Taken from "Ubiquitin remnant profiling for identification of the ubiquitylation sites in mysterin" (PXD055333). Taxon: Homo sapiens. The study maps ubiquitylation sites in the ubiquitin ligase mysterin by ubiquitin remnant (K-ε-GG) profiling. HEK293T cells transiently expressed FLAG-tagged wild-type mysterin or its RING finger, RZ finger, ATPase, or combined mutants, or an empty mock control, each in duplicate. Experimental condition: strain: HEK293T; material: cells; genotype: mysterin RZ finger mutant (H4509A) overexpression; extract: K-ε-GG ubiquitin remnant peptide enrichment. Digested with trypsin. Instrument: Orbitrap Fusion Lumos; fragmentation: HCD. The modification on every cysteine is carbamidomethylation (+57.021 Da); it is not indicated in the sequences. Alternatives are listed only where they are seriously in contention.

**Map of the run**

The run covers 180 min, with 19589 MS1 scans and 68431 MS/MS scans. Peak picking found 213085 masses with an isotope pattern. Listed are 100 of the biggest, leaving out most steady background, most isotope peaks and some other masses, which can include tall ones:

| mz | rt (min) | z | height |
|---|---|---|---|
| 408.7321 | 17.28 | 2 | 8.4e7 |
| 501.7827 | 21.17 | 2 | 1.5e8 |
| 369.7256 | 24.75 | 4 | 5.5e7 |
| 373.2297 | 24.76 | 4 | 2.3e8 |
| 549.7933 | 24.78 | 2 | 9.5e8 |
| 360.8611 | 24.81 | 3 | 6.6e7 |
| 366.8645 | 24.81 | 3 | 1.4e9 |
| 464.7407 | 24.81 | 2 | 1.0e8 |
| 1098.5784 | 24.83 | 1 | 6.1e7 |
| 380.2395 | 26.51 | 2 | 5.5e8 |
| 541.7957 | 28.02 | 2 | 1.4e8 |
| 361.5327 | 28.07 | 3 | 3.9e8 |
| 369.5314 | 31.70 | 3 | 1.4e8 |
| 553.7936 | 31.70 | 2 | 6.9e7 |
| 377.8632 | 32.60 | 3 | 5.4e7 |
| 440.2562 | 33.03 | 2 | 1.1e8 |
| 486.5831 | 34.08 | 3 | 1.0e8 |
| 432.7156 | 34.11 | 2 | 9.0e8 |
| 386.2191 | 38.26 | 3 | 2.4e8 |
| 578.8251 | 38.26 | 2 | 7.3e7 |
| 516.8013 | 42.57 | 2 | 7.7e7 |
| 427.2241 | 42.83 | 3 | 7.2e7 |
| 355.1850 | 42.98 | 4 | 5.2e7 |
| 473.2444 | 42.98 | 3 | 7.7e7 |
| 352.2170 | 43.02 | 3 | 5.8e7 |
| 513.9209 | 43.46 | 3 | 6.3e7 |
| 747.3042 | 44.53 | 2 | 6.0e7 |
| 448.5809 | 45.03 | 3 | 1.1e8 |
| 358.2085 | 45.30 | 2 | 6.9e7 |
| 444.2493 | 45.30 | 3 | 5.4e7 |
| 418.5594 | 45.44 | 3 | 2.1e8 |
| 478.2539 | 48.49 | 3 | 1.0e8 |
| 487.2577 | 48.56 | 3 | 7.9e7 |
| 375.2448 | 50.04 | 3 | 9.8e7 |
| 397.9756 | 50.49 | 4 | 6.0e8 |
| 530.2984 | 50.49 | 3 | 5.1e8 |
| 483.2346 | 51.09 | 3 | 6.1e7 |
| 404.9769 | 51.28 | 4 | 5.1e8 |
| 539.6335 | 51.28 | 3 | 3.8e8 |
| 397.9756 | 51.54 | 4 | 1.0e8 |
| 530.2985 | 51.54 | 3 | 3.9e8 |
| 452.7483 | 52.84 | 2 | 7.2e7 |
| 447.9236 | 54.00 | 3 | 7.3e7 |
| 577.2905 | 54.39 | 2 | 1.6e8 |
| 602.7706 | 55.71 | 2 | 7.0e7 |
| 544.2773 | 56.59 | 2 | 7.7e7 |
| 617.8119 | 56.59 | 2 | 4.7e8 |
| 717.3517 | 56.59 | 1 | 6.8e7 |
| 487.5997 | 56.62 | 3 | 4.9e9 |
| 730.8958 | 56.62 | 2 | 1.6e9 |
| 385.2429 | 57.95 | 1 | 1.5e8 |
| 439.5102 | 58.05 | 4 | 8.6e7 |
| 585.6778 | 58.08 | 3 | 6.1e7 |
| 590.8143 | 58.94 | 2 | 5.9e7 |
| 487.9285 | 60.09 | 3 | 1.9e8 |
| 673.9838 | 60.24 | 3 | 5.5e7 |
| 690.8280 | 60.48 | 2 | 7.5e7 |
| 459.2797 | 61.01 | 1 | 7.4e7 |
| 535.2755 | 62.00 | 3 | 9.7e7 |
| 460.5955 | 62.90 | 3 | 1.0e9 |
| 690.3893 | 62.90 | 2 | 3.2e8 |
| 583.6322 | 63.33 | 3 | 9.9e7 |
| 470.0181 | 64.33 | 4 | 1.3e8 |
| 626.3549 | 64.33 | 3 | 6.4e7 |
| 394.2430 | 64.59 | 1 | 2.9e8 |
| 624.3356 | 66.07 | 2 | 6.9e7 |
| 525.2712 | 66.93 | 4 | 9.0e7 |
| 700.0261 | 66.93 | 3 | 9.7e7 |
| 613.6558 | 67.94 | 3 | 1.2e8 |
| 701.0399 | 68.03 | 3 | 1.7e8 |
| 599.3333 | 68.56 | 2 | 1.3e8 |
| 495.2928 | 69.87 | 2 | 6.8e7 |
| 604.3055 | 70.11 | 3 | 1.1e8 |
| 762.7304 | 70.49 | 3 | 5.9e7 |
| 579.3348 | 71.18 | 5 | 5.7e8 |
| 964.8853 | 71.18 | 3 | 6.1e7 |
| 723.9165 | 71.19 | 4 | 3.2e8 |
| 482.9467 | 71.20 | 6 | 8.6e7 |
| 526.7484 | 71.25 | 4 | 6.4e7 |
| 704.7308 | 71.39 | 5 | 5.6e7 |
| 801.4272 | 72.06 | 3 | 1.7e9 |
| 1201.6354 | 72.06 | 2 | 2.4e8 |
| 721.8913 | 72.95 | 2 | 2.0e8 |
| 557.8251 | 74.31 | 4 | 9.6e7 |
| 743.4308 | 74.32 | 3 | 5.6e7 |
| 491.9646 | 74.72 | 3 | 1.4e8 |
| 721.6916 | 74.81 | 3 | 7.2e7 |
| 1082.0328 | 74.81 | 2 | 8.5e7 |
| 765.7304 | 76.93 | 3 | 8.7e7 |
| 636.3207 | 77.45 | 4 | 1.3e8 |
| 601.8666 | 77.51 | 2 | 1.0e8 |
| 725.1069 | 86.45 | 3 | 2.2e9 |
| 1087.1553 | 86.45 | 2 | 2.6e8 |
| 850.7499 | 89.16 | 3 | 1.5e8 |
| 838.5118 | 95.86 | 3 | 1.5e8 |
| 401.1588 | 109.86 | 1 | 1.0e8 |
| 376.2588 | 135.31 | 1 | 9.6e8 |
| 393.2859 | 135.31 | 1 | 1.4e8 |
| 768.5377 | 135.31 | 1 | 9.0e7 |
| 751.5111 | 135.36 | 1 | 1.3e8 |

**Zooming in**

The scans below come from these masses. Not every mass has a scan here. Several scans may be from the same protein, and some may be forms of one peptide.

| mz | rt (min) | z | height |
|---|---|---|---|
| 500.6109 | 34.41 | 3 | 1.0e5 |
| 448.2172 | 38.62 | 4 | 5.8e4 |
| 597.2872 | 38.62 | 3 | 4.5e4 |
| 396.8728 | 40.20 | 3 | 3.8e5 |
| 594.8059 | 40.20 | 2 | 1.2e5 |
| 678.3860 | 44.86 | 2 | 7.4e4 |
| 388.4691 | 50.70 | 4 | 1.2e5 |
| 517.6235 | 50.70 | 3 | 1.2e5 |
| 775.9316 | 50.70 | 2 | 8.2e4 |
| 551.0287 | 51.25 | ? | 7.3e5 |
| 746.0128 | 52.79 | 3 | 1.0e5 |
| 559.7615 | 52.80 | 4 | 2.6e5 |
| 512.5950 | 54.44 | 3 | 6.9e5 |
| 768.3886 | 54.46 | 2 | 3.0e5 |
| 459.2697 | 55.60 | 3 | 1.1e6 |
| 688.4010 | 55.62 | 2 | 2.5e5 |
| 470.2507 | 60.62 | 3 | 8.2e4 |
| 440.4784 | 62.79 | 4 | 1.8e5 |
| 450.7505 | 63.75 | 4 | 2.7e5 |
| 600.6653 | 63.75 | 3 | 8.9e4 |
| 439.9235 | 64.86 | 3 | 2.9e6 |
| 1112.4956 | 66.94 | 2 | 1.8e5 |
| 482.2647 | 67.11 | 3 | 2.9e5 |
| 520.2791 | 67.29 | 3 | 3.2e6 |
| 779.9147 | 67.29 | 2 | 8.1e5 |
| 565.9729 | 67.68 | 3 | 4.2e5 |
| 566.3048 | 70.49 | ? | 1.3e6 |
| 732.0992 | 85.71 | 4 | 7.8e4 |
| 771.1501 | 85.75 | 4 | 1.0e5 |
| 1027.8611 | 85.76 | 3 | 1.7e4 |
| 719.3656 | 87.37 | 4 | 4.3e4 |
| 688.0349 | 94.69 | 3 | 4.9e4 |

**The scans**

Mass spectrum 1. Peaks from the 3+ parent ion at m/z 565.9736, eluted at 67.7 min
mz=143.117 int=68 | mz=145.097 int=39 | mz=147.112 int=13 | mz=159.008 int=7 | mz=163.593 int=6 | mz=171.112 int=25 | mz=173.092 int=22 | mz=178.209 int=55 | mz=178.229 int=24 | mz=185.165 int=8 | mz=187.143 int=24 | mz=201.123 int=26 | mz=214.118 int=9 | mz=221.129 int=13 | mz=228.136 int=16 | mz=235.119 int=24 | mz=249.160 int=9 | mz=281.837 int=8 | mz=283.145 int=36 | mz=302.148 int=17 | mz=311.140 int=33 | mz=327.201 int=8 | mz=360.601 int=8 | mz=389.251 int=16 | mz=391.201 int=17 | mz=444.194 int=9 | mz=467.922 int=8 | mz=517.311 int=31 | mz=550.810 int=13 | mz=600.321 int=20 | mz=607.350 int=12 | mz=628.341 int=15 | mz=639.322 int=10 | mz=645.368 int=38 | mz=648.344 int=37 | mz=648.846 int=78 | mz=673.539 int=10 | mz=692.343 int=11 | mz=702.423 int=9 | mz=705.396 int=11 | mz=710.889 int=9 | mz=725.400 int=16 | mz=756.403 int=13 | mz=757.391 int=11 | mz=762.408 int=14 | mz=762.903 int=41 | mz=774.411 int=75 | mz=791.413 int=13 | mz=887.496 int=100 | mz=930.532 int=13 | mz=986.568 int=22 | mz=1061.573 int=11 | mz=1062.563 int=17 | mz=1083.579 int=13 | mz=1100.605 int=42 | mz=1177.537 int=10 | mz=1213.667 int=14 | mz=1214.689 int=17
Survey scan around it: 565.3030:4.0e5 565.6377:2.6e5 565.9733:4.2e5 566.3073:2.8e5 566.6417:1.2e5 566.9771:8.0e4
Putative peptide: ATFYLNVLEQK[GG]QK [0.98]
Protein: Coatomer subunit gamma-1 (COPG1, Q9Y678)
Fragment ions:
mz=143.117 int=68 [?] | mz=145.097 int=39 [a2] | mz=147.112 int=13 [y1] | mz=159.008 int=7 [?] | mz=163.593 int=6 [?] | mz=171.112 int=25 [?] | mz=173.092 int=22 [b2] | mz=178.209 int=55 [?] | mz=178.229 int=24 [?] | mz=185.165 int=8 [?] | mz=187.143 int=24 [?] | mz=201.123 int=26 [?] | mz=214.118 int=9 [int(NV)] | mz=221.129 int=13 [?] | mz=228.136 int=16 [int(LN)] | mz=235.119 int=24 [?] | mz=249.160 int=9 [?] | mz=281.837 int=8 [?] | mz=283.145 int=36 [int(FY-28)] | mz=302.148 int=17 [b3-18] | mz=311.140 int=33 [int(FY)] | mz=327.201 int=8 [int(LNV)] | mz=360.601 int=8 [?] | mz=389.251 int=16 [?] | mz=391.201 int=17 [int(YLN)] | mz=444.194 int=9 [?] | mz=467.922 int=8 [?] | mz=517.311 int=31 [y3] | mz=550.810 int=13 [y8^2] | mz=600.321 int=20 [?] | mz=607.350 int=12 [y9^2] | mz=628.341 int=15 [y4-17] | mz=639.322 int=10 [?] | mz=645.368 int=38 [y4] | mz=648.344 int=37 [?] | mz=648.846 int=78 [?] | mz=673.539 int=10 [?] | mz=692.343 int=11 [b6-18] | mz=702.423 int=9 [?] | mz=705.396 int=11 [?] | mz=710.889 int=9 [?] | mz=725.400 int=16 [?] | mz=756.403 int=13 [y5-18] | mz=757.391 int=11 [y5-17] | mz=762.408 int=14 [y11^2] | mz=762.903 int=41 [?] | mz=774.411 int=75 [y5] | mz=791.413 int=13 [b7-18] | mz=887.496 int=100 [y6] | mz=930.532 int=13 [?] | mz=986.568 int=22 [y7] | mz=1061.573 int=11 [?] | mz=1062.563 int=17 [?] | mz=1083.579 int=13 [y8-17] | mz=1100.605 int=42 [y8] | mz=1177.537 int=10 [?] | mz=1213.667 int=14 [y9] | mz=1214.689 int=17 [?]

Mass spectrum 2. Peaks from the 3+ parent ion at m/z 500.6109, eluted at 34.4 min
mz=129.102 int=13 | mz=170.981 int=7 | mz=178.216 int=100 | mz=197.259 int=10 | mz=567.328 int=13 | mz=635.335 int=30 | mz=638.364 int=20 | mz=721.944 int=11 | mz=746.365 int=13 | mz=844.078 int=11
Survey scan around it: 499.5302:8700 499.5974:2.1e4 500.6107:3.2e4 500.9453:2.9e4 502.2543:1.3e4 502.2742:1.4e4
Putative peptide: K[GG]GPGLAVQSGDKTK [0.60]
Protein: RNA-binding protein 14 (RBM14, Q96PK6), if the peptide is right
Fragment ions:
mz=129.102 int=13 [y1-18] | mz=170.981 int=7 [?] | mz=178.216 int=100 [?] | mz=197.259 int=10 [?] | mz=567.328 int=13 [b5] | mz=635.335 int=30 [y6] | mz=638.364 int=20 [b6] | mz=721.944 int=11 [?] | mz=746.365 int=13 [y7-17] | mz=844.078 int=11 [?]

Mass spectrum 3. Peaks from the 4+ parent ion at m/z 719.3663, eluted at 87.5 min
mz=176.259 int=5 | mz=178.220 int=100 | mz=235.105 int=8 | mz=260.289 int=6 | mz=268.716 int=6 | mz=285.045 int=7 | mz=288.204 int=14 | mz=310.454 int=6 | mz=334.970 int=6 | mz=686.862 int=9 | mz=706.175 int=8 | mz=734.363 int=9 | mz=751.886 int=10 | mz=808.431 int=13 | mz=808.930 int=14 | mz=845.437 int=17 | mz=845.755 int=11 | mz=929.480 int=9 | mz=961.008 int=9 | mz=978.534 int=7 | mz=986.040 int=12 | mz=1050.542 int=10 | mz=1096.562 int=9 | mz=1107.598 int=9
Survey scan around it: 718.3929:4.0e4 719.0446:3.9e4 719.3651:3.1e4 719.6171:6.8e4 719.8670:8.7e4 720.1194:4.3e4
Putative peptide: CNTNTAIELK[GG]LVRFPEDLENDIR [0.90]
Protein: Histone acetyltransferase type B catalytic subunit (HAT1, O14929)
Fragment ions:
mz=176.259 int=5 [?] | mz=178.220 int=100 [?] | mz=235.105 int=8 [?] | mz=260.289 int=6 [?] | mz=268.716 int=6 [?] | mz=285.045 int=7 [?] | mz=288.204 int=14 [y2] | mz=310.454 int=6 [?] | mz=334.970 int=6 [?] | mz=686.862 int=9 [?] | mz=706.175 int=8 [?] | mz=734.363 int=9 [?] | mz=751.886 int=10 [y12^2] | mz=808.431 int=13 [y13^2] | mz=808.930 int=14 [y13^2 iso1] | mz=845.437 int=17 [?] | mz=845.755 int=11 [?] | mz=929.480 int=9 [?] | mz=961.008 int=9 [?] | mz=978.534 int=7 [?] | mz=986.040 int=12 [y15^2] | mz=1050.542 int=10 [?] | mz=1096.562 int=9 [?] | mz=1107.598 int=9 [?]

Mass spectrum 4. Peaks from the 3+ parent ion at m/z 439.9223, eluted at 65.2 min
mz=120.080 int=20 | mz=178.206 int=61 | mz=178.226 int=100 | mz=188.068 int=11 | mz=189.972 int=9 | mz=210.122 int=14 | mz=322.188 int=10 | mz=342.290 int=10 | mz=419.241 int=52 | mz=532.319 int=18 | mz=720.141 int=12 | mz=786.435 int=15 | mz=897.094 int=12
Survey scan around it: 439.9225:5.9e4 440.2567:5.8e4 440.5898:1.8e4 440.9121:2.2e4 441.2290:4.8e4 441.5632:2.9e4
Putative peptide: TTK[GG]DIILPFR [0.90]
Protein: AP-2 complex subunit mu (AP2M1, Q96CW1)
Fragment ions:
mz=120.080 int=20 [immonium F] | mz=178.206 int=61 [?] | mz=178.226 int=100 [?] | mz=188.068 int=11 [?] | mz=189.972 int=9 [?] | mz=210.122 int=14 [y3^2] | mz=322.188 int=10 [y2] | mz=342.290 int=10 [?] | mz=419.241 int=52 [y3] | mz=532.319 int=18 [y4] | mz=720.141 int=12 [?] | mz=786.435 int=15 [b6] | mz=897.094 int=12 [?]

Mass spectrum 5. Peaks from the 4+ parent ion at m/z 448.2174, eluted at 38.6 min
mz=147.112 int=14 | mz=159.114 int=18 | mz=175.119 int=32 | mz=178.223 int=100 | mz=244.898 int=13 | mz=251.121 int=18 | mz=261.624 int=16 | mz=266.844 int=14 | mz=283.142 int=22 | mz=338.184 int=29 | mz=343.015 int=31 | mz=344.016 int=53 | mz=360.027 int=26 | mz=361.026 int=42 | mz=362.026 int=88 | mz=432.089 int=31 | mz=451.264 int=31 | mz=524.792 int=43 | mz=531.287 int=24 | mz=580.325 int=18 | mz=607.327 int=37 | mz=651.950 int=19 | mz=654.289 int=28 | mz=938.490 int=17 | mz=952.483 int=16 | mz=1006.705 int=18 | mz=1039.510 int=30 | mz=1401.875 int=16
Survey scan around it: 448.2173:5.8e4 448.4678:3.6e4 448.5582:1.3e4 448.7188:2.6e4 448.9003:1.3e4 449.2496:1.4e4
Putative peptide: SVHSQDPSGDSK[GG]LYR [0.90]
Protein: Transcriptional regulator Kaiso (ZBTB33, Q86T24)
Fragment ions:
mz=147.112 int=14 [?] | mz=159.114 int=18 [a2] | mz=175.119 int=32 [y1] | mz=178.223 int=100 [?] | mz=244.898 int=13 [?] | mz=251.121 int=18 [?] | mz=261.624 int=16 [b5-17^2] | mz=266.844 int=14 [?] | mz=283.142 int=22 [?] | mz=338.184 int=29 [y2] | mz=343.015 int=31 [?] | mz=344.016 int=53 [?] | mz=360.027 int=26 [?] | mz=361.026 int=42 [?] | mz=362.026 int=88 [?] | mz=432.089 int=31 [?] | mz=451.264 int=31 [y3] | mz=524.792 int=43 [?] | mz=531.287 int=24 [?] | mz=580.325 int=18 [?] | mz=607.327 int=37 [?] | mz=651.950 int=19 [?] | mz=654.289 int=28 [b6] | mz=938.490 int=17 [?] | mz=952.483 int=16 [y7] | mz=1006.705 int=18 [?] | mz=1039.510 int=30 [y8] | mz=1401.875 int=16 [?]

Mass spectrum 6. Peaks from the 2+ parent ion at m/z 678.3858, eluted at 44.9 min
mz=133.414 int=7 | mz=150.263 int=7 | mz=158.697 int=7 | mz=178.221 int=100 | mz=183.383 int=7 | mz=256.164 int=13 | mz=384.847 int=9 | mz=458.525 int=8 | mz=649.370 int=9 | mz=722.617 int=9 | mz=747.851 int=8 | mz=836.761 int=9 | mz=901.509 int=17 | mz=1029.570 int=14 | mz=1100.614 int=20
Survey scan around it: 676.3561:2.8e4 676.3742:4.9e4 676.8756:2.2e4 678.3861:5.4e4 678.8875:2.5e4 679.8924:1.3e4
Putative peptide: AAIAQLNGK[GG]EVK [0.75]; or AAIAQLNGKEVK[GG] [0.15]
The fragments leave the site open.
Protein: RNA-binding protein 14 (RBM14, Q96PK6)
Fragment ions for the leading candidate:
mz=133.414 int=7 [?] | mz=150.263 int=7 [?] | mz=158.697 int=7 [?] | mz=178.221 int=100 [?] | mz=183.383 int=7 [?] | mz=256.164 int=13 [b3] | mz=384.847 int=9 [?] | mz=458.525 int=8 [?] | mz=649.370 int=9 [?] | mz=722.617 int=9 [?] | mz=747.851 int=8 [?] | mz=836.761 int=9 [?] | mz=901.509 int=17 [y7] | mz=1029.570 int=14 [y8] | mz=1100.614 int=20 [y9]

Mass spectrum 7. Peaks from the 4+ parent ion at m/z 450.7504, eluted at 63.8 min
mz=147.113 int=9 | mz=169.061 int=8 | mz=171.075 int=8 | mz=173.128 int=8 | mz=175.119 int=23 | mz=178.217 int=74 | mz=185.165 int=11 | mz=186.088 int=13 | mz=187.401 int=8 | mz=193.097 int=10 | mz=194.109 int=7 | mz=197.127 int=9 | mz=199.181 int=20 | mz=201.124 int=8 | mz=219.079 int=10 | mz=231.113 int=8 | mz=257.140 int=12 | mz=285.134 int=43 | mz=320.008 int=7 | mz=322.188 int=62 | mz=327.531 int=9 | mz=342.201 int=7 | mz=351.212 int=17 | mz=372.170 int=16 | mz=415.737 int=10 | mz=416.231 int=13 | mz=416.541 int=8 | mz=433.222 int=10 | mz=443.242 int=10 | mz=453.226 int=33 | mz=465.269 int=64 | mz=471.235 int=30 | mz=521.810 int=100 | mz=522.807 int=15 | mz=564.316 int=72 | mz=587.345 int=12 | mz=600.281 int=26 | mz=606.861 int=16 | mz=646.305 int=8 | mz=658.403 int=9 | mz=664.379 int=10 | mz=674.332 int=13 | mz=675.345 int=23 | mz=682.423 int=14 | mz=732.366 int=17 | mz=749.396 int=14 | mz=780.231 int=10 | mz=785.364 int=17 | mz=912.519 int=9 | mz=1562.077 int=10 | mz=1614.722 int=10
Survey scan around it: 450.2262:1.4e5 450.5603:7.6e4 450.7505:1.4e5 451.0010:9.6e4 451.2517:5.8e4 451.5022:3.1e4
Putative peptide: LLDMDGIIVEK[GG]QRR [0.99]
Protein: Eukaryotic translation initiation factor 3 subunit A (EIF3A, Q14152)
Fragment ions:
mz=147.113 int=9 [?] | mz=169.061 int=8 [?] | mz=171.075 int=8 [?] | mz=173.128 int=8 [?] | mz=175.119 int=23 [y1] | mz=178.217 int=74 [?] | mz=185.165 int=11 [?] | mz=186.088 int=13 [?] | mz=187.401 int=8 [?] | mz=193.097 int=10 [?] | mz=194.109 int=7 [?] | mz=197.127 int=9 [?] | mz=199.181 int=20 [a2] | mz=201.124 int=8 [?] | mz=219.079 int=10 [?] | mz=231.113 int=8 [?] | mz=257.140 int=12 [?] | mz=285.134 int=43 [?] | mz=320.008 int=7 [?] | mz=322.188 int=62 [?] | mz=327.531 int=9 [?] | mz=342.201 int=7 [b3] | mz=351.212 int=17 [y4^2] | mz=372.170 int=16 [?] | mz=415.737 int=10 [y5^2] | mz=416.231 int=13 [?] | mz=416.541 int=8 [?] | mz=433.222 int=10 [?] | mz=443.242 int=10 [?] | mz=453.226 int=33 [?] | mz=465.269 int=64 [y6^2] | mz=471.235 int=30 [?] | mz=521.810 int=100 [y7^2] | mz=522.807 int=15 [?] | mz=564.316 int=72 [?] | mz=587.345 int=12 [?] | mz=600.281 int=26 [?] | mz=606.861 int=16 [y9^2] | mz=646.305 int=8 [?] | mz=658.403 int=9 [?] | mz=664.379 int=10 [y10^2] | mz=674.332 int=13 [?] | mz=675.345 int=23 [?] | mz=682.423 int=14 [?] | mz=732.366 int=17 [?] | mz=749.396 int=14 [?] | mz=780.231 int=10 [?] | mz=785.364 int=17 [?] | mz=912.519 int=9 [y6-17] | mz=1562.077 int=10 [?] | mz=1614.722 int=10 [?]
Probably co-isolated: HFSVEGQLEFR (3+, m/z 450.23): b2 285.134, y2 322.188, b3 372.170, b4 471.235, y4 564.316, b5 600.281, y6 749.396, b7 785.364

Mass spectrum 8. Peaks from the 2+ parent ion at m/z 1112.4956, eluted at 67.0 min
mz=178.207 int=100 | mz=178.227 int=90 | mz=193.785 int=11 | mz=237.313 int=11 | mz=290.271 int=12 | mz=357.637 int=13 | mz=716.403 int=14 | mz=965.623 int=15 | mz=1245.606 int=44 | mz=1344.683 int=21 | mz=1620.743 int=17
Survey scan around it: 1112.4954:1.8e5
Putative peptide: VDENFDCVEADDVEGK[GG]IR [0.60]
Protein: Histone acetyltransferase type B catalytic subunit (HAT1, O14929), if the peptide is right
Fragment ions:
mz=178.207 int=100 [?] | mz=178.227 int=90 [?] | mz=193.785 int=11 [?] | mz=237.313 int=11 [?] | mz=290.271 int=12 [?] | mz=357.637 int=13 [?] | mz=716.403 int=14 [y5] | mz=965.623 int=15 [?] | mz=1245.606 int=44 [y10] | mz=1344.683 int=21 [y11] | mz=1620.743 int=17 [?]

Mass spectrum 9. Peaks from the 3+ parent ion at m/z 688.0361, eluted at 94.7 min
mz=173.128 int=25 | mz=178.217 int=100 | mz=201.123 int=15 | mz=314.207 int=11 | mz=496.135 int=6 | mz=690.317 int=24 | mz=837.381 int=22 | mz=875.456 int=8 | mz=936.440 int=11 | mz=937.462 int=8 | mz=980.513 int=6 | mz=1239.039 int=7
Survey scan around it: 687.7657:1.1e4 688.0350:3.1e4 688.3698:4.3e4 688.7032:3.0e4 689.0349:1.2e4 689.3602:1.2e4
Putative peptide: SLLIQELSK[GG]VFPEDMAK [0.90]
Protein: Mediator of RNA polymerase II transcription subunit 10 (MED10, Q9BTT4)
Fragment ions:
mz=173.128 int=25 [a2] | mz=178.217 int=100 [?] | mz=201.123 int=15 [b2] | mz=314.207 int=11 [b3] | mz=496.135 int=6 [?] | mz=690.317 int=24 [y6] | mz=837.381 int=22 [y7] | mz=875.456 int=8 [?] | mz=936.440 int=11 [y8] | mz=937.462 int=8 [?] | mz=980.513 int=6 [?] | mz=1239.039 int=7 [?]

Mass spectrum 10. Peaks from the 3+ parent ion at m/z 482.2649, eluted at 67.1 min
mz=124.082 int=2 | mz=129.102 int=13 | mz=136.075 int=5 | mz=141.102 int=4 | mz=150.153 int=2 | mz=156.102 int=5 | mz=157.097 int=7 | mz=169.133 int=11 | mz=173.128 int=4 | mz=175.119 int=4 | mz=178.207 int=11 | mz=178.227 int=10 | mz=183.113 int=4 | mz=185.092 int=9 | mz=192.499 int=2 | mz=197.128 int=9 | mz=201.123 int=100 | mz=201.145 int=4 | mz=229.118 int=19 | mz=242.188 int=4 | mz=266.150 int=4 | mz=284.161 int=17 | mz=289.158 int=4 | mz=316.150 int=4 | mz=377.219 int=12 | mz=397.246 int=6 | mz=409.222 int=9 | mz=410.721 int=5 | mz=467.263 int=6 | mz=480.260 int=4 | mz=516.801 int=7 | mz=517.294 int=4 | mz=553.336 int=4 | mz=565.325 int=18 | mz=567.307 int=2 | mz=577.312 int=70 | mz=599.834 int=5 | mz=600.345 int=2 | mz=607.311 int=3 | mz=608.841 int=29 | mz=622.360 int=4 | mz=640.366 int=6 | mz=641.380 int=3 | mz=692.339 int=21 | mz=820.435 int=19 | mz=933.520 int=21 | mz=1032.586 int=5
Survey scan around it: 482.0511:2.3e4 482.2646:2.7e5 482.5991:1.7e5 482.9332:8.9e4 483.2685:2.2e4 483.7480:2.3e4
Putative peptide: DISPVLKDPASFR [0.99]
Protein: Adenine phosphoribosyltransferase (APRT, P07741)
Fragment ions:
mz=124.082 int=2 [?] | mz=129.102 int=13 [?] | mz=136.075 int=5 [?] | mz=141.102 int=4 [?] | mz=150.153 int=2 [?] | mz=156.102 int=5 [?] | mz=157.097 int=7 [int(SP-28)] | mz=169.133 int=11 [int(PV-28)] | mz=173.128 int=4 [?] | mz=175.119 int=4 [y1] | mz=178.207 int=11 [?] | mz=178.227 int=10 [?] | mz=183.113 int=4 [?] | mz=185.092 int=9 [int(SP)] | mz=192.499 int=2 [?] | mz=197.128 int=9 [int(PV)] | mz=201.123 int=100 [a2] | mz=201.145 int=4 [?] | mz=229.118 int=19 [b2] | mz=242.188 int=4 [int(LK)] | mz=266.150 int=4 [int(SPV-18)] | mz=284.161 int=17 [int(SPV)] | mz=289.158 int=4 [y5^2] | mz=316.150 int=4 [b3] | mz=377.219 int=12 [y10^3] | mz=397.246 int=6 [int(ISPV)] | mz=409.222 int=9 [y3] | mz=410.721 int=5 [y7^2] | mz=467.263 int=6 [y8^2] | mz=480.260 int=4 [y4] | mz=516.801 int=7 [y9^2] | mz=517.294 int=4 [?] | mz=553.336 int=4 [int(PVLKD)] | mz=565.325 int=18 [y10^2] | mz=567.307 int=2 [?] | mz=577.312 int=70 [y5] | mz=599.834 int=5 [y11-18^2] | mz=600.345 int=2 [?] | mz=607.311 int=3 [?] | mz=608.841 int=29 [y11^2] | mz=622.360 int=4 [?] | mz=640.366 int=6 [?] | mz=641.380 int=3 [?] | mz=692.339 int=21 [y6] | mz=820.435 int=19 [y7] | mz=933.520 int=21 [y8] | mz=1032.586 int=5 [y9]

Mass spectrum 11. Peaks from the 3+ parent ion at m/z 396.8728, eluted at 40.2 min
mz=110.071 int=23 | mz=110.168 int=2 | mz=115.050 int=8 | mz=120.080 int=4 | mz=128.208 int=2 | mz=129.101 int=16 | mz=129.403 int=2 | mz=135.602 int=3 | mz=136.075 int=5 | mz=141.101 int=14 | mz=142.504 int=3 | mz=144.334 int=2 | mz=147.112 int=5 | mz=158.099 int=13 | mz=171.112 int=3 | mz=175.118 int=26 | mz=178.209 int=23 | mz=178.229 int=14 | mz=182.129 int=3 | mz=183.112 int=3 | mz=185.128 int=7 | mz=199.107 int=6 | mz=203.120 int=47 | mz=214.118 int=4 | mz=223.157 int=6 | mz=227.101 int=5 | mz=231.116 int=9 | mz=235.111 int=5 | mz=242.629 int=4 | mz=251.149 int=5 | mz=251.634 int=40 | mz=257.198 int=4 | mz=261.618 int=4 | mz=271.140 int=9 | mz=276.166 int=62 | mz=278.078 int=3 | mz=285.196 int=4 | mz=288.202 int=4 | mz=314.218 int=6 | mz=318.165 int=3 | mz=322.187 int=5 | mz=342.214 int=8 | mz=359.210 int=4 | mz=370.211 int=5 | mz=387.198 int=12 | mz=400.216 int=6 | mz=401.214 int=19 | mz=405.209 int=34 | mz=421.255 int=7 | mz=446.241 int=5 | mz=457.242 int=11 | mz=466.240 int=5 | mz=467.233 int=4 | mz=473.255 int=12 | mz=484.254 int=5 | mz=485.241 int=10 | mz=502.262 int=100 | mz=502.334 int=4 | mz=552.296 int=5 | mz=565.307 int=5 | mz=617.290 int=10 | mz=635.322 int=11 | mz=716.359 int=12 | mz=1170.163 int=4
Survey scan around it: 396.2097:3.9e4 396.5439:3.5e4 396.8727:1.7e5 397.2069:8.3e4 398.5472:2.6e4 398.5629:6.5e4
Putative peptide: MVK[GG]VDPETR [0.99]
Protein: tRNA (34-2'-O)-methyltransferase regulator WDR6 (WDR6, Q9NNW5)
Fragment ions:
mz=110.071 int=23 [?] | mz=110.168 int=2 [?] | mz=115.050 int=8 [?] | mz=120.080 int=4 [?] | mz=128.208 int=2 [?] | mz=129.101 int=16 [?] | mz=129.403 int=2 [?] | mz=135.602 int=3 [?] | mz=136.075 int=5 [?] | mz=141.101 int=14 [?] | mz=142.504 int=3 [?] | mz=144.334 int=2 [?] | mz=147.112 int=5 [?] | mz=158.099 int=13 [?] | mz=171.112 int=3 [?] | mz=175.118 int=26 [y1] | mz=178.209 int=23 [?] | mz=178.229 int=14 [?] | mz=182.129 int=3 [?] | mz=183.112 int=3 [?] | mz=185.128 int=7 [?] | mz=199.107 int=6 [int(PE-28)] | mz=203.120 int=47 [a2] | mz=214.118 int=4 [?] | mz=223.157 int=6 [?] | mz=227.101 int=5 [int(PE)] | mz=231.116 int=9 [b2] | mz=235.111 int=5 [?] | mz=242.629 int=4 [y4-18^2] | mz=251.149 int=5 [?] | mz=251.634 int=40 [y4^2] | mz=257.198 int=4 [?] | mz=261.618 int=4 [?] | mz=271.140 int=9 [?] | mz=276.166 int=62 [y2] | mz=278.078 int=3 [?] | mz=285.196 int=4 [?] | mz=288.202 int=4 [?] | mz=314.218 int=6 [int(VK[GG]-28)] | mz=318.165 int=3 [?] | mz=322.187 int=5 [?] | mz=342.214 int=8 [int(VK[GG])] | mz=359.210 int=4 [?] | mz=370.211 int=5 [?] | mz=387.198 int=12 [y3-18] | mz=400.216 int=6 [?] | mz=401.214 int=19 [?] | mz=405.209 int=34 [y3] | mz=421.255 int=7 [?] | mz=446.241 int=5 [?] | mz=457.242 int=11 [int(K[GG]VD)] | mz=466.240 int=5 [?] | mz=467.233 int=4 [?] | mz=473.255 int=12 [b3] | mz=484.254 int=5 [y4-18] | mz=485.241 int=10 [y4-17] | mz=502.262 int=100 [y4] | mz=502.334 int=4 [?] | mz=552.296 int=5 [?] | mz=565.307 int=5 [?] | mz=617.290 int=10 [y5] | mz=635.322 int=11 [?] | mz=716.359 int=12 [y6] | mz=1170.163 int=4 [?]

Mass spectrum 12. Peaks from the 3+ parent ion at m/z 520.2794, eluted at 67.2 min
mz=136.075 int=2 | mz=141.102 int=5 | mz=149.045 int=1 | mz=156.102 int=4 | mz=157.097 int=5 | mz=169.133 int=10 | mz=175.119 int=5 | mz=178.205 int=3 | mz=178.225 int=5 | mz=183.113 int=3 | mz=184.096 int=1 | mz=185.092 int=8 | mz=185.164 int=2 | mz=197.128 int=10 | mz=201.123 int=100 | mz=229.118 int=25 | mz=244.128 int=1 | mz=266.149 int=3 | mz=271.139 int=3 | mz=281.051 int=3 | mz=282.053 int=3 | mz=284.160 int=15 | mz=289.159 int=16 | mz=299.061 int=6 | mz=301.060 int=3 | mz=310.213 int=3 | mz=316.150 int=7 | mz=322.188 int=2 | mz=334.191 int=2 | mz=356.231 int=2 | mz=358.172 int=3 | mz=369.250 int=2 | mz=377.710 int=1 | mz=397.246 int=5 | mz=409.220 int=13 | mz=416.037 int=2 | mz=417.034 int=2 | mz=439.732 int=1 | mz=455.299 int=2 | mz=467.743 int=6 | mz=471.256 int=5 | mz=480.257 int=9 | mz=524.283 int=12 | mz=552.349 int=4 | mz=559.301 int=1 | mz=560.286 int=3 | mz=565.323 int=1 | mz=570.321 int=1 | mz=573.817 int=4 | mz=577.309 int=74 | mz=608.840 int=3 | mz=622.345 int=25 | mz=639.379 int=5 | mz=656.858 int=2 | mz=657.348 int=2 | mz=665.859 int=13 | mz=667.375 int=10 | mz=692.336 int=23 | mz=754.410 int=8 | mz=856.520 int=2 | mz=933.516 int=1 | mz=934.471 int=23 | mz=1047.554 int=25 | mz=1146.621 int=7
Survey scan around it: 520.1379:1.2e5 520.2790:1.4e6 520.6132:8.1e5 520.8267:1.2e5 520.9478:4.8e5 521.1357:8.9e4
Compared with scan 10, the neutral mass is about 114.04 Da heavier. The peaks in common include scan 10's b2, b3, y1, y3, y4, y5, y5^2 and y6. Moved by the same mass, divided by the ion's charge: that scan's y7 to 934.471, y7^2 to 467.743, y8 to 1047.554, y8^2 to 524.283, y9 to 1146.621.
Putative peptide: DISPVLK[GG]DPASFR [0.99]
Protein: Adenine phosphoribosyltransferase (APRT, P07741)
Fragment ions:
mz=136.075 int=2 [?] | mz=141.102 int=5 [?] | mz=149.045 int=1 [?] | mz=156.102 int=4 [?] | mz=157.097 int=5 [int(SP-28)] | mz=169.133 int=10 [int(PV-28)] | mz=175.119 int=5 [y1] | mz=178.205 int=3 [?] | mz=178.225 int=5 [?] | mz=183.113 int=3 [?] | mz=184.096 int=1 [?] | mz=185.092 int=8 [int(SP)] | mz=185.164 int=2 [?] | mz=197.128 int=10 [int(PV)] | mz=201.123 int=100 [a2] | mz=229.118 int=25 [b2] | mz=244.128 int=1 [?] | mz=266.149 int=3 [int(SPV-18)] | mz=271.139 int=3 [?] | mz=281.051 int=3 [?] | mz=282.053 int=3 [?] | mz=284.160 int=15 [int(SPV)] | mz=289.159 int=16 [y5^2] | mz=299.061 int=6 [?] | mz=301.060 int=3 [?] | mz=310.213 int=3 [int(PVL)] | mz=316.150 int=7 [b3] | mz=322.188 int=2 [y2] | mz=334.191 int=2 [?] | mz=356.231 int=2 [int(LK[GG])] | mz=358.172 int=3 [int(K[GG]D)] | mz=369.250 int=2 [?] | mz=377.710 int=1 [?] | mz=397.246 int=5 [int(ISPV)] | mz=409.220 int=13 [y3] | mz=416.037 int=2 [?] | mz=417.034 int=2 [?] | mz=439.732 int=1 [?] | mz=455.299 int=2 [int(VLK[GG])] | mz=467.743 int=6 [y7^2] | mz=471.256 int=5 [int(LK[GG]D)] | mz=480.257 int=9 [y4] | mz=524.283 int=12 [y8^2] | mz=552.349 int=4 [int(PVLK[GG])] | mz=559.301 int=1 [y5-18] | mz=560.286 int=3 [y5-17] | mz=565.323 int=1 [?] | mz=570.321 int=1 [int(VLK[GG]D)] | mz=573.817 int=4 [y9^2] | mz=577.309 int=74 [y5] | mz=608.840 int=3 [?] | mz=622.345 int=25 [y10^2] | mz=639.379 int=5 [?] | mz=656.858 int=2 [y11-18^2] | mz=657.348 int=2 [y11-17^2] | mz=665.859 int=13 [y11^2] | mz=667.375 int=10 [int(PVLK[GG]D)] | mz=692.336 int=23 [y6] | mz=754.410 int=8 [?] | mz=856.520 int=2 [?] | mz=933.516 int=1 [?] | mz=934.471 int=23 [y7] | mz=1047.554 int=25 [y8] | mz=1146.621 int=7 [y9]

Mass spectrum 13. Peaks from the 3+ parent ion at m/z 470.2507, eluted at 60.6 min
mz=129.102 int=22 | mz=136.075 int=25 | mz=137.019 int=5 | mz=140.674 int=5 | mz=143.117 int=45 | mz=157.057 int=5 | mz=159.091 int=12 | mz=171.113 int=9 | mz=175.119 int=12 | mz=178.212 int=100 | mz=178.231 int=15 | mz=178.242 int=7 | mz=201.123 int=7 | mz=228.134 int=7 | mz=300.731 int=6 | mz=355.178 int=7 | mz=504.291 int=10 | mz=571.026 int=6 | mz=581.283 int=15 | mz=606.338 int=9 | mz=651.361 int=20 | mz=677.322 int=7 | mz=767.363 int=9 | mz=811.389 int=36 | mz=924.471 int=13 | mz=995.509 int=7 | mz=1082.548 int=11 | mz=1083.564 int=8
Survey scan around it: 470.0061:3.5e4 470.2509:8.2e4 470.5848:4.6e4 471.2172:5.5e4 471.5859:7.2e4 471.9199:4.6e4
Putative peptide: GLGVSALCFK[GG]SR [0.99]
Protein: tRNA (34-2'-O)-methyltransferase regulator WDR6 (WDR6, Q9NNW5)
Fragment ions:
mz=129.102 int=22 [?] | mz=136.075 int=25 [?] | mz=137.019 int=5 [?] | mz=140.674 int=5 [?] | mz=143.117 int=45 [a2] | mz=157.057 int=5 [?] | mz=159.091 int=12 [?] | mz=171.113 int=9 [b2] | mz=175.119 int=12 [y1] | mz=178.212 int=100 [?] | mz=178.231 int=15 [?] | mz=178.242 int=7 [?] | mz=201.123 int=7 [?] | mz=228.134 int=7 [b3] | mz=300.731 int=6 [?] | mz=355.178 int=7 [?] | mz=504.291 int=10 [y3] | mz=571.026 int=6 [?] | mz=581.283 int=15 [?] | mz=606.338 int=9 [?] | mz=651.361 int=20 [y4] | mz=677.322 int=7 [?] | mz=767.363 int=9 [?] | mz=811.389 int=36 [y5] | mz=924.471 int=13 [y6] | mz=995.509 int=7 [y7] | mz=1082.548 int=11 [y8] | mz=1083.564 int=8 [?]

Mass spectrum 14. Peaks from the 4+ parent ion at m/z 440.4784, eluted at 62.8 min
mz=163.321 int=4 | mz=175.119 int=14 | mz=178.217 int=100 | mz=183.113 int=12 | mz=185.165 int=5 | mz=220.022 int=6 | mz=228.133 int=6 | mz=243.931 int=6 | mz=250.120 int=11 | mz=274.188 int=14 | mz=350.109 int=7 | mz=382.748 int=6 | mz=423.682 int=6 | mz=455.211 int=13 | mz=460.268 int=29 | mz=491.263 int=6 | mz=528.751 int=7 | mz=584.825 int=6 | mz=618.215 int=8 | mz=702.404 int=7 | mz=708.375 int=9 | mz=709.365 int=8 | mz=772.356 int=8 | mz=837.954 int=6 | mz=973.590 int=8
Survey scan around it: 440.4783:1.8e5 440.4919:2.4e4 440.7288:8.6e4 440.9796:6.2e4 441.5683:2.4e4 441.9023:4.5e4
Putative peptide: LNYSDHDVIK[GG]WVR [0.90]
Protein: AP-2 complex subunit mu (AP2M1, Q96CW1)
Fragment ions:
mz=163.321 int=4 [?] | mz=175.119 int=14 [y1] | mz=178.217 int=100 [?] | mz=183.113 int=12 [?] | mz=185.165 int=5 [?] | mz=220.022 int=6 [?] | mz=228.133 int=6 [b2] | mz=243.931 int=6 [?] | mz=250.120 int=11 [?] | mz=274.188 int=14 [y2] | mz=350.109 int=7 [?] | mz=382.748 int=6 [?] | mz=423.682 int=6 [?] | mz=455.211 int=13 [?] | mz=460.268 int=29 [y3] | mz=491.263 int=6 [?] | mz=528.751 int=7 [?] | mz=584.825 int=6 [?] | mz=618.215 int=8 [?] | mz=702.404 int=7 [y4] | mz=708.375 int=9 [?] | mz=709.365 int=8 [?] | mz=772.356 int=8 [?] | mz=837.954 int=6 [?] | mz=973.590 int=8 [?]

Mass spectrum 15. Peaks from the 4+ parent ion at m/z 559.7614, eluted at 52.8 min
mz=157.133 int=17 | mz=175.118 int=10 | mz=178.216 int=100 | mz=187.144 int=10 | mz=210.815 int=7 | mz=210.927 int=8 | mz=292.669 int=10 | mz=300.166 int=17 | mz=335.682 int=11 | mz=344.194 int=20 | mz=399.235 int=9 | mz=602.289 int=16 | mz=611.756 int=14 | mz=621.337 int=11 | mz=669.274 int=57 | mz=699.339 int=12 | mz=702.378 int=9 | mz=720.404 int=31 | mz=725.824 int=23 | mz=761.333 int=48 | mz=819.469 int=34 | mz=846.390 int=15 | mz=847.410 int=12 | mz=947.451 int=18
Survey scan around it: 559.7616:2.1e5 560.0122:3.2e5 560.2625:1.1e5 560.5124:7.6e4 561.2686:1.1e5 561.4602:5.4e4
Putative peptide: SGK[GG]QSIAIDDCTFHQCVR [0.99]
Protein: AP-2 complex subunit mu (AP2M1, Q96CW1)
Fragment ions:
mz=157.133 int=17 [?] | mz=175.118 int=10 [y1] | mz=178.216 int=100 [?] | mz=187.144 int=10 [?] | mz=210.815 int=7 [?] | mz=210.927 int=8 [?] | mz=292.669 int=10 [?] | mz=300.166 int=17 [int(GK[GG])] | mz=335.682 int=11 [?] | mz=344.194 int=20 [?] | mz=399.235 int=9 [?] | mz=602.289 int=16 [b5] | mz=611.756 int=14 [y9^2] | mz=621.337 int=11 [?] | mz=669.274 int=57 [y10^2] | mz=699.339 int=12 [y5] | mz=702.378 int=9 [?] | mz=720.404 int=31 [?] | mz=725.824 int=23 [y11^2] | mz=761.333 int=48 [y12^2] | mz=819.469 int=34 [?] | mz=846.390 int=15 [y6] | mz=847.410 int=12 [?] | mz=947.451 int=18 [y7]

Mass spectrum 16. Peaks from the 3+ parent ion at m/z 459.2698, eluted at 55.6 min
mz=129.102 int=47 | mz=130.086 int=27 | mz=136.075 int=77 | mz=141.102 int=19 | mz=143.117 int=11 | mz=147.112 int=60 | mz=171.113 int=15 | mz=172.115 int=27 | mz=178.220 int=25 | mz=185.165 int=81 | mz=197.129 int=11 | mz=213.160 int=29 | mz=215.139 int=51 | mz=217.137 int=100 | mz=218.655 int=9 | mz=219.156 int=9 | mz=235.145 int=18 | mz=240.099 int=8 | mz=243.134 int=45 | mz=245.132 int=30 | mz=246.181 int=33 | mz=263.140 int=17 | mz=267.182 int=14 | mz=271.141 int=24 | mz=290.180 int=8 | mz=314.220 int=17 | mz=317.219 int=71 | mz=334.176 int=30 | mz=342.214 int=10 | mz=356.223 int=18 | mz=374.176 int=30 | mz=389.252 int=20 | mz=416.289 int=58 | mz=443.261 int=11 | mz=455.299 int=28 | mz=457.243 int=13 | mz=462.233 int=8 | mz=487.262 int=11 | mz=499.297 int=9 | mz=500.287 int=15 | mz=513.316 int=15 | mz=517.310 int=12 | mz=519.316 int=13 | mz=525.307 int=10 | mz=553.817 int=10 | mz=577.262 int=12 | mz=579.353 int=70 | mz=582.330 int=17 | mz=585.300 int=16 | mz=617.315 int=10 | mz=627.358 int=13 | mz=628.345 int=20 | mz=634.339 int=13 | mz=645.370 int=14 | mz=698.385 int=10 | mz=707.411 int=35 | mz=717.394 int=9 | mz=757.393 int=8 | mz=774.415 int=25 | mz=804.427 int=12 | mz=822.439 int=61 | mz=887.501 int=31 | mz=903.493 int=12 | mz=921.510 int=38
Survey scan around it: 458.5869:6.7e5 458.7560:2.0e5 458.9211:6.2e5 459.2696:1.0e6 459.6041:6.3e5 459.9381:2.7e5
Putative peptide: VLK[GG]VDGAYVAVK [0.99]
Protein: E3 ubiquitin-protein ligase UBR5 (UBR5, O95071)
Fragment ions:
mz=129.102 int=47 [y1-18] | mz=130.086 int=27 [y1-17] | mz=136.075 int=77 [immonium Y] | mz=141.102 int=19 [?] | mz=143.117 int=11 [int(VA-28)] | mz=147.112 int=60 [y1] | mz=171.113 int=15 [int(VA)] | mz=172.115 int=27 [?] | mz=178.220 int=25 [?] | mz=185.165 int=81 [a2] | mz=197.129 int=11 [?] | mz=213.160 int=29 [b2] | mz=215.139 int=51 [?] | mz=217.137 int=100 [?] | mz=218.655 int=9 [?] | mz=219.156 int=9 [?] | mz=235.145 int=18 [int(YV-28)] | mz=240.099 int=8 [?] | mz=243.134 int=45 [?] | mz=245.132 int=30 [?] | mz=246.181 int=33 [y2] | mz=263.140 int=17 [int(YV)] | mz=267.182 int=14 [?] | mz=271.141 int=24 [?] | mz=290.180 int=8 [y5^2] | mz=314.220 int=17 [int(K[GG]V-28)] | mz=317.219 int=71 [y3] | mz=334.176 int=30 [int(AYV)] | mz=342.214 int=10 [int(K[GG]V)] | mz=356.223 int=18 [?] | mz=374.176 int=30 [?] | mz=389.252 int=20 [?] | mz=416.289 int=58 [y4] | mz=443.261 int=11 [?] | mz=455.299 int=28 [b3] | mz=457.243 int=13 [int(K[GG]VD)] | mz=462.233 int=8 [?] | mz=487.262 int=11 [?] | mz=499.297 int=9 [?] | mz=500.287 int=15 [?] | mz=513.316 int=15 [?] | mz=517.310 int=12 [?] | mz=519.316 int=13 [?] | mz=525.307 int=10 [?] | mz=553.817 int=10 [?] | mz=577.262 int=12 [?] | mz=579.353 int=70 [y5] | mz=582.330 int=17 [y10^2] | mz=585.300 int=16 [?] | mz=617.315 int=10 [?] | mz=627.358 int=13 [?] | mz=628.345 int=20 [?] | mz=634.339 int=13 [?] | mz=645.370 int=14 [?] | mz=698.385 int=10 [?] | mz=707.411 int=35 [y7] | mz=717.394 int=9 [?] | mz=757.393 int=8 [?] | mz=774.415 int=25 [?] | mz=804.427 int=12 [y8-18] | mz=822.439 int=61 [y8] | mz=887.501 int=31 [?] | mz=903.493 int=12 [y9-18] | mz=921.510 int=38 [y9]

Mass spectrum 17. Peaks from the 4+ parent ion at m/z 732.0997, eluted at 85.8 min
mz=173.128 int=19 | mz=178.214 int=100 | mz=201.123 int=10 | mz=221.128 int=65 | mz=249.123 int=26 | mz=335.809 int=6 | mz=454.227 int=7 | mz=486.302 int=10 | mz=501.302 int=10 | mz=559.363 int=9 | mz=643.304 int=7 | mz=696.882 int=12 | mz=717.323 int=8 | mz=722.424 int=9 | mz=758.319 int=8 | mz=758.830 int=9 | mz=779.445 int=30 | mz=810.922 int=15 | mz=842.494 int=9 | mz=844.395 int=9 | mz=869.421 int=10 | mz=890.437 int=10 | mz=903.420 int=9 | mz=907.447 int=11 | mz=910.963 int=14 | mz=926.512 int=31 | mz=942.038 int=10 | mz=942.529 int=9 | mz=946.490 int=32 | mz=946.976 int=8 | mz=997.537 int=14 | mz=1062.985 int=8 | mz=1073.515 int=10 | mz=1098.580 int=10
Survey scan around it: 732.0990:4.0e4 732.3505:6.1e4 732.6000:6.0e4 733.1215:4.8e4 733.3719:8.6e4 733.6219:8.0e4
Putative peptide: TFFPEYTHQLFGDDETAFGYK[GG]GLK [0.85]
Protein: Histone acetyltransferase type B catalytic subunit (HAT1, O14929)
Fragment ions:
mz=173.128 int=19 [?] | mz=178.214 int=100 [?] | mz=201.123 int=10 [?] | mz=221.128 int=65 [a2] | mz=249.123 int=26 [b2] | mz=335.809 int=6 [?] | mz=454.227 int=7 [?] | mz=486.302 int=10 [?] | mz=501.302 int=10 [?] | mz=559.363 int=9 [y4] | mz=643.304 int=7 [?] | mz=696.882 int=12 [?] | mz=717.323 int=8 [?] | mz=722.424 int=9 [y5] | mz=758.319 int=8 [?] | mz=758.830 int=9 [?] | mz=779.445 int=30 [y6] | mz=810.922 int=15 [?] | mz=842.494 int=9 [?] | mz=844.395 int=9 [?] | mz=869.421 int=10 [?] | mz=890.437 int=10 [?] | mz=903.420 int=9 [?] | mz=907.447 int=11 [?] | mz=910.963 int=14 [?] | mz=926.512 int=31 [y7] | mz=942.038 int=10 [?] | mz=942.529 int=9 [?] | mz=946.490 int=32 [?] | mz=946.976 int=8 [?] | mz=997.537 int=14 [y8] | mz=1062.985 int=8 [?] | mz=1073.515 int=10 [?] | mz=1098.580 int=10 [y9]

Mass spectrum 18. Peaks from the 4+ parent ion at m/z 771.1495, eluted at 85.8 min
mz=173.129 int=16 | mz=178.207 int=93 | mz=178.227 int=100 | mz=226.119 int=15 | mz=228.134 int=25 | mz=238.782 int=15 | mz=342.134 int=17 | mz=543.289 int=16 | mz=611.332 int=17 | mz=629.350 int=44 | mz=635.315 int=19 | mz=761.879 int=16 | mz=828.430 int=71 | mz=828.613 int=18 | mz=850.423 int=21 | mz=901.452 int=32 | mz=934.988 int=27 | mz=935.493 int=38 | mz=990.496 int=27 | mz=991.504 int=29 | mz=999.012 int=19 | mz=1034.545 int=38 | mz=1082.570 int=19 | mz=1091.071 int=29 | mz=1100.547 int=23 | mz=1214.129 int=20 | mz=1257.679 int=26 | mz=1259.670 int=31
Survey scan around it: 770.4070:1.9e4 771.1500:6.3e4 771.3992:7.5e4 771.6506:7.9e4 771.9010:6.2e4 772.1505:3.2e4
Putative peptide: LNSDPQFVLAQNVGTTHDLLDICLK[GG]R [0.90]
Protein: Bleomycin hydrolase (BLMH, Q13867)
Fragment ions:
mz=173.129 int=16 [?] | mz=178.207 int=93 [?] | mz=178.227 int=100 [?] | mz=226.119 int=15 [?] | mz=228.134 int=25 [b2] | mz=238.782 int=15 [?] | mz=342.134 int=17 [?] | mz=543.289 int=16 [?] | mz=611.332 int=17 [?] | mz=629.350 int=44 [?] | mz=635.315 int=19 [?] | mz=761.879 int=16 [?] | mz=828.430 int=71 [y13^2] | mz=828.613 int=18 [?] | mz=850.423 int=21 [?] | mz=901.452 int=32 [b8] | mz=934.988 int=27 [y15^2] | mz=935.493 int=38 [y15^2 iso1] | mz=990.496 int=27 [y16-17^2] | mz=991.504 int=29 [?] | mz=999.012 int=19 [y16^2] | mz=1034.545 int=38 [y17^2] | mz=1082.570 int=19 [b20^2] | mz=1091.071 int=29 [y18^2] | mz=1100.547 int=23 [?] | mz=1214.129 int=20 [y20^2] | mz=1257.679 int=26 [?] | mz=1259.670 int=31 [y9]

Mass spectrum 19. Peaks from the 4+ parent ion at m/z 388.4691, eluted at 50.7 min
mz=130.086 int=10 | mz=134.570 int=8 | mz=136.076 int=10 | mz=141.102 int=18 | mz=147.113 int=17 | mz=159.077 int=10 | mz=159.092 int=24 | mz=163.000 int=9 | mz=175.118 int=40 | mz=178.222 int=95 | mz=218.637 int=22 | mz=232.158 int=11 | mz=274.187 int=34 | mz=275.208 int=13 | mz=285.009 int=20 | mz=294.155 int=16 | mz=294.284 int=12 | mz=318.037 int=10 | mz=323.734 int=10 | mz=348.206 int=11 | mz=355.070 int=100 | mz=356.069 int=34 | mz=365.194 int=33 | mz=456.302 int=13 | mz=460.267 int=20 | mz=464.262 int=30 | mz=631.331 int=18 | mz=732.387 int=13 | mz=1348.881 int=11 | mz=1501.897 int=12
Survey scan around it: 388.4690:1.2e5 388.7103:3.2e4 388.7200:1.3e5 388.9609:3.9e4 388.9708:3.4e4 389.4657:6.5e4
Putative peptide: GVHAVLK[GG]TGNWVR [0.99]
Protein: E3 ubiquitin-protein ligase UBR5 (UBR5, O95071)
Fragment ions:
mz=130.086 int=10 [?] | mz=134.570 int=8 [?] | mz=136.076 int=10 [?] | mz=141.102 int=18 [?] | mz=147.113 int=17 [?] | mz=159.077 int=10 [?] | mz=159.092 int=24 [immonium W] | mz=163.000 int=9 [?] | mz=175.118 int=40 [y1] | mz=178.222 int=95 [?] | mz=218.637 int=22 [?] | mz=232.158 int=11 [?] | mz=274.187 int=34 [y2] | mz=275.208 int=13 [?] | mz=285.009 int=20 [?] | mz=294.155 int=16 [b3] | mz=294.284 int=12 [?] | mz=318.037 int=10 [?] | mz=323.734 int=10 [?] | mz=348.206 int=11 [?] | mz=355.070 int=100 [?] | mz=356.069 int=34 [?] | mz=365.194 int=33 [b4] | mz=456.302 int=13 [?] | mz=460.267 int=20 [y3] | mz=464.262 int=30 [b5] | mz=631.331 int=18 [y5] | mz=732.387 int=13 [y6] | mz=1348.881 int=11 [?] | mz=1501.897 int=12 [?]

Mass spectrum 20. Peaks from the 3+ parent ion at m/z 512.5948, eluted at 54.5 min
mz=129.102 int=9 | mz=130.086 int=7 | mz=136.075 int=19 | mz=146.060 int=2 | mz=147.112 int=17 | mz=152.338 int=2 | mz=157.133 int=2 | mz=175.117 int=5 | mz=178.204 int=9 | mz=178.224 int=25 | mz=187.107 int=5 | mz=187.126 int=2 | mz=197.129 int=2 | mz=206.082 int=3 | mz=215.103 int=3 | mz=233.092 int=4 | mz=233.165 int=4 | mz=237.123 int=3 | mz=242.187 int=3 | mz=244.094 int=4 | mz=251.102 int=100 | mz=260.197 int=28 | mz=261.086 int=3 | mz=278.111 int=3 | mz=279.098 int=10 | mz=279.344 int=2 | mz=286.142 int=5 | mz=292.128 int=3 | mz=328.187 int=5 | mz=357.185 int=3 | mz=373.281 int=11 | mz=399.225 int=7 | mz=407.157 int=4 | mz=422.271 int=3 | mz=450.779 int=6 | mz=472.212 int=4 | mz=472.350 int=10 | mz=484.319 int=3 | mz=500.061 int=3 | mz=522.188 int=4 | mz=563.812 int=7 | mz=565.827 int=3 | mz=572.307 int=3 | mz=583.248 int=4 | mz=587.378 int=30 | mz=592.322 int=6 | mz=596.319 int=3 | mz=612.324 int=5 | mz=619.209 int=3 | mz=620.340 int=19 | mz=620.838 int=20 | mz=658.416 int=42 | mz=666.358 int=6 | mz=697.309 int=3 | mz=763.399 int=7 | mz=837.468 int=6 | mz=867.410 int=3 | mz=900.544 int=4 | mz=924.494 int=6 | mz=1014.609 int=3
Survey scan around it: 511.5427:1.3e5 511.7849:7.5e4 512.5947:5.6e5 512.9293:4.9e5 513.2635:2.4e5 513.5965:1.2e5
Putative peptide: DYQDNK[GG]ADVILK [0.99]
Protein: Eukaryotic translation initiation factor 1A, X-chromosomal (EIF1AX, P47813) (or a close relative)
Fragment ions:
mz=129.102 int=9 [y1-18] | mz=130.086 int=7 [y1-17] | mz=136.075 int=19 [immonium Y] | mz=146.060 int=2 [?] | mz=147.112 int=17 [y1] | mz=152.338 int=2 [?] | mz=157.133 int=2 [?] | mz=175.117 int=5 [?] | mz=178.204 int=9 [?] | mz=178.224 int=25 [?] | mz=187.107 int=5 [int(DV-28)] | mz=187.126 int=2 [?] | mz=197.129 int=2 [?] | mz=206.082 int=3 [?] | mz=215.103 int=3 [int(DV)] | mz=233.092 int=4 [?] | mz=233.165 int=4 [?] | mz=237.123 int=3 [?] | mz=242.187 int=3 [y2-18] | mz=244.094 int=4 [int(QD)] | mz=251.102 int=100 [a2] | mz=260.197 int=28 [y2] | mz=261.086 int=3 [b2-18] | mz=278.111 int=3 [?] | mz=279.098 int=10 [b2] | mz=279.344 int=2 [?] | mz=286.142 int=5 [int(ADV)] | mz=292.128 int=3 [int(YQ)] | mz=328.187 int=5 [int(DVI)] | mz=357.185 int=3 [?] | mz=373.281 int=11 [y3] | mz=399.225 int=7 [int(ADVI)] | mz=407.157 int=4 [b3] | mz=422.271 int=3 [?] | mz=450.779 int=6 [y7^2] | mz=472.212 int=4 [int(DNK[GG])] | mz=472.350 int=10 [y4] | mz=484.319 int=3 [?] | mz=500.061 int=3 [?] | mz=522.188 int=4 [b4] | mz=563.812 int=7 [?] | mz=565.827 int=3 [?] | mz=572.307 int=3 [?] | mz=583.248 int=4 [?] | mz=587.378 int=30 [y5] | mz=592.322 int=6 [?] | mz=596.319 int=3 [?] | mz=612.324 int=5 [?] | mz=619.209 int=3 [?] | mz=620.340 int=19 [y10-18^2] | mz=620.838 int=20 [y10-17^2] | mz=658.416 int=42 [y6] | mz=666.358 int=6 [?] | mz=697.309 int=3 [?] | mz=763.399 int=7 [?] | mz=837.468 int=6 [?] | mz=867.410 int=3 [?] | mz=900.544 int=4 [y7] | mz=924.494 int=6 [?] | mz=1014.609 int=3 [?]

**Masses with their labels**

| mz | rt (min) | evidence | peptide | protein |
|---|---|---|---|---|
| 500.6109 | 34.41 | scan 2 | K[GG]GPGLAVQSGDKTK (uncertain) | RBM14, if the peptide is right |
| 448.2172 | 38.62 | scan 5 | SVHSQDPSGDSK[GG]LYR | ZBTB33 |
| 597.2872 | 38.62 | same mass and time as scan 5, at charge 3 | SVHSQDPSGDSK[GG]LYR | ZBTB33 |
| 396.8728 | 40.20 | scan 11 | MVK[GG]VDPETR | WDR6 |
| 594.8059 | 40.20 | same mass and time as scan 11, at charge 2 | MVK[GG]VDPETR | WDR6 |
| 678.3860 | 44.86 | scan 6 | AAIAQLNGK[GG]EVK (site uncertain) | RBM14 |
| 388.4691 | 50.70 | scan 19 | GVHAVLK[GG]TGNWVR | UBR5 |
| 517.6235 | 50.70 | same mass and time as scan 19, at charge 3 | GVHAVLK[GG]TGNWVR | UBR5 |
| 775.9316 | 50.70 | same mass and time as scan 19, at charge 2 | GVHAVLK[GG]TGNWVR | UBR5 |
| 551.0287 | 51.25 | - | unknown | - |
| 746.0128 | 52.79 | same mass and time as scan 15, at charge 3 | SGK[GG]QSIAIDDCTFHQCVR | AP2M1 |
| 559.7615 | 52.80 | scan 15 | SGK[GG]QSIAIDDCTFHQCVR | AP2M1 |
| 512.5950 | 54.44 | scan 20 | DYQDNK[GG]ADVILK | EIF1AX (or a close relative) |
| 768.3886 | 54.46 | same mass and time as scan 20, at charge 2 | DYQDNK[GG]ADVILK | EIF1AX (or a close relative) |
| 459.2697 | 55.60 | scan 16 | VLK[GG]VDGAYVAVK | UBR5 |
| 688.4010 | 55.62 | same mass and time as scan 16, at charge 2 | VLK[GG]VDGAYVAVK | UBR5 |
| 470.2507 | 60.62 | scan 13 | GLGVSALCFK[GG]SR | WDR6 |
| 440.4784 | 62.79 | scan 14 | LNYSDHDVIK[GG]WVR | AP2M1 |
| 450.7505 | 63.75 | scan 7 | LLDMDGIIVEK[GG]QRR | EIF3A |
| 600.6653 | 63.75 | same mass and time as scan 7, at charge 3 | LLDMDGIIVEK[GG]QRR | EIF3A |
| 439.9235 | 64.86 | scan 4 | TTK[GG]DIILPFR | AP2M1 |
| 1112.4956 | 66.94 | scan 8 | VDENFDCVEADDVEGK[GG]IR (uncertain) | HAT1, if the peptide is right |
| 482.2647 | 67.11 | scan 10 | DISPVLKDPASFR | APRT |
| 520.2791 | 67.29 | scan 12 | DISPVLK[GG]DPASFR | APRT |
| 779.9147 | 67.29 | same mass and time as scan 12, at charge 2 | DISPVLK[GG]DPASFR | APRT |
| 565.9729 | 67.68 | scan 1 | ATFYLNVLEQK[GG]QK | COPG1 |
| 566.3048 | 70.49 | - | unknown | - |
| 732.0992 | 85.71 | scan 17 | TFFPEYTHQLFGDDETAFGYK[GG]GLK | HAT1 |
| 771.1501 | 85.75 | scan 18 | LNSDPQFVLAQNVGTTHDLLDICLK[GG]R | BLMH |
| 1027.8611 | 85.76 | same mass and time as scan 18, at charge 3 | LNSDPQFVLAQNVGTTHDLLDICLK[GG]R | BLMH |
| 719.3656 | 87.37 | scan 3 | CNTNTAIELK[GG]LVRFPEDLENDIR | HAT1 |
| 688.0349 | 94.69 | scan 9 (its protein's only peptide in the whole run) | SLLIQELSK[GG]VFPEDMAK | MED10 (rests on one peptide) |

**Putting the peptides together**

- Scans 3 and 17: 2 peptides of Histone acetyltransferase type B catalytic subunit (HAT1, O14929). These scans cover residues 27-73 of its 419 residues. Scan 8 may belong here too.
- Scans 4, 14 and 15: 3 peptides of AP-2 complex subunit mu (AP2M1, Q96CW1). These scans cover residues 236-253, 279-288 and 411-423 of its 435 residues.
- Scans 11 and 13: 2 peptides of tRNA (34-2'-O)-methyltransferase regulator WDR6 (WDR6, Q9NNW5). These scans cover residues 334-345 and 853-861 of its 1121 residues.
- Scans 16 and 19: 2 peptides of E3 ubiquitin-protein ligase UBR5 (UBR5, O95071). These scans cover residues 670-681 and 755-767 of its 2799 residues.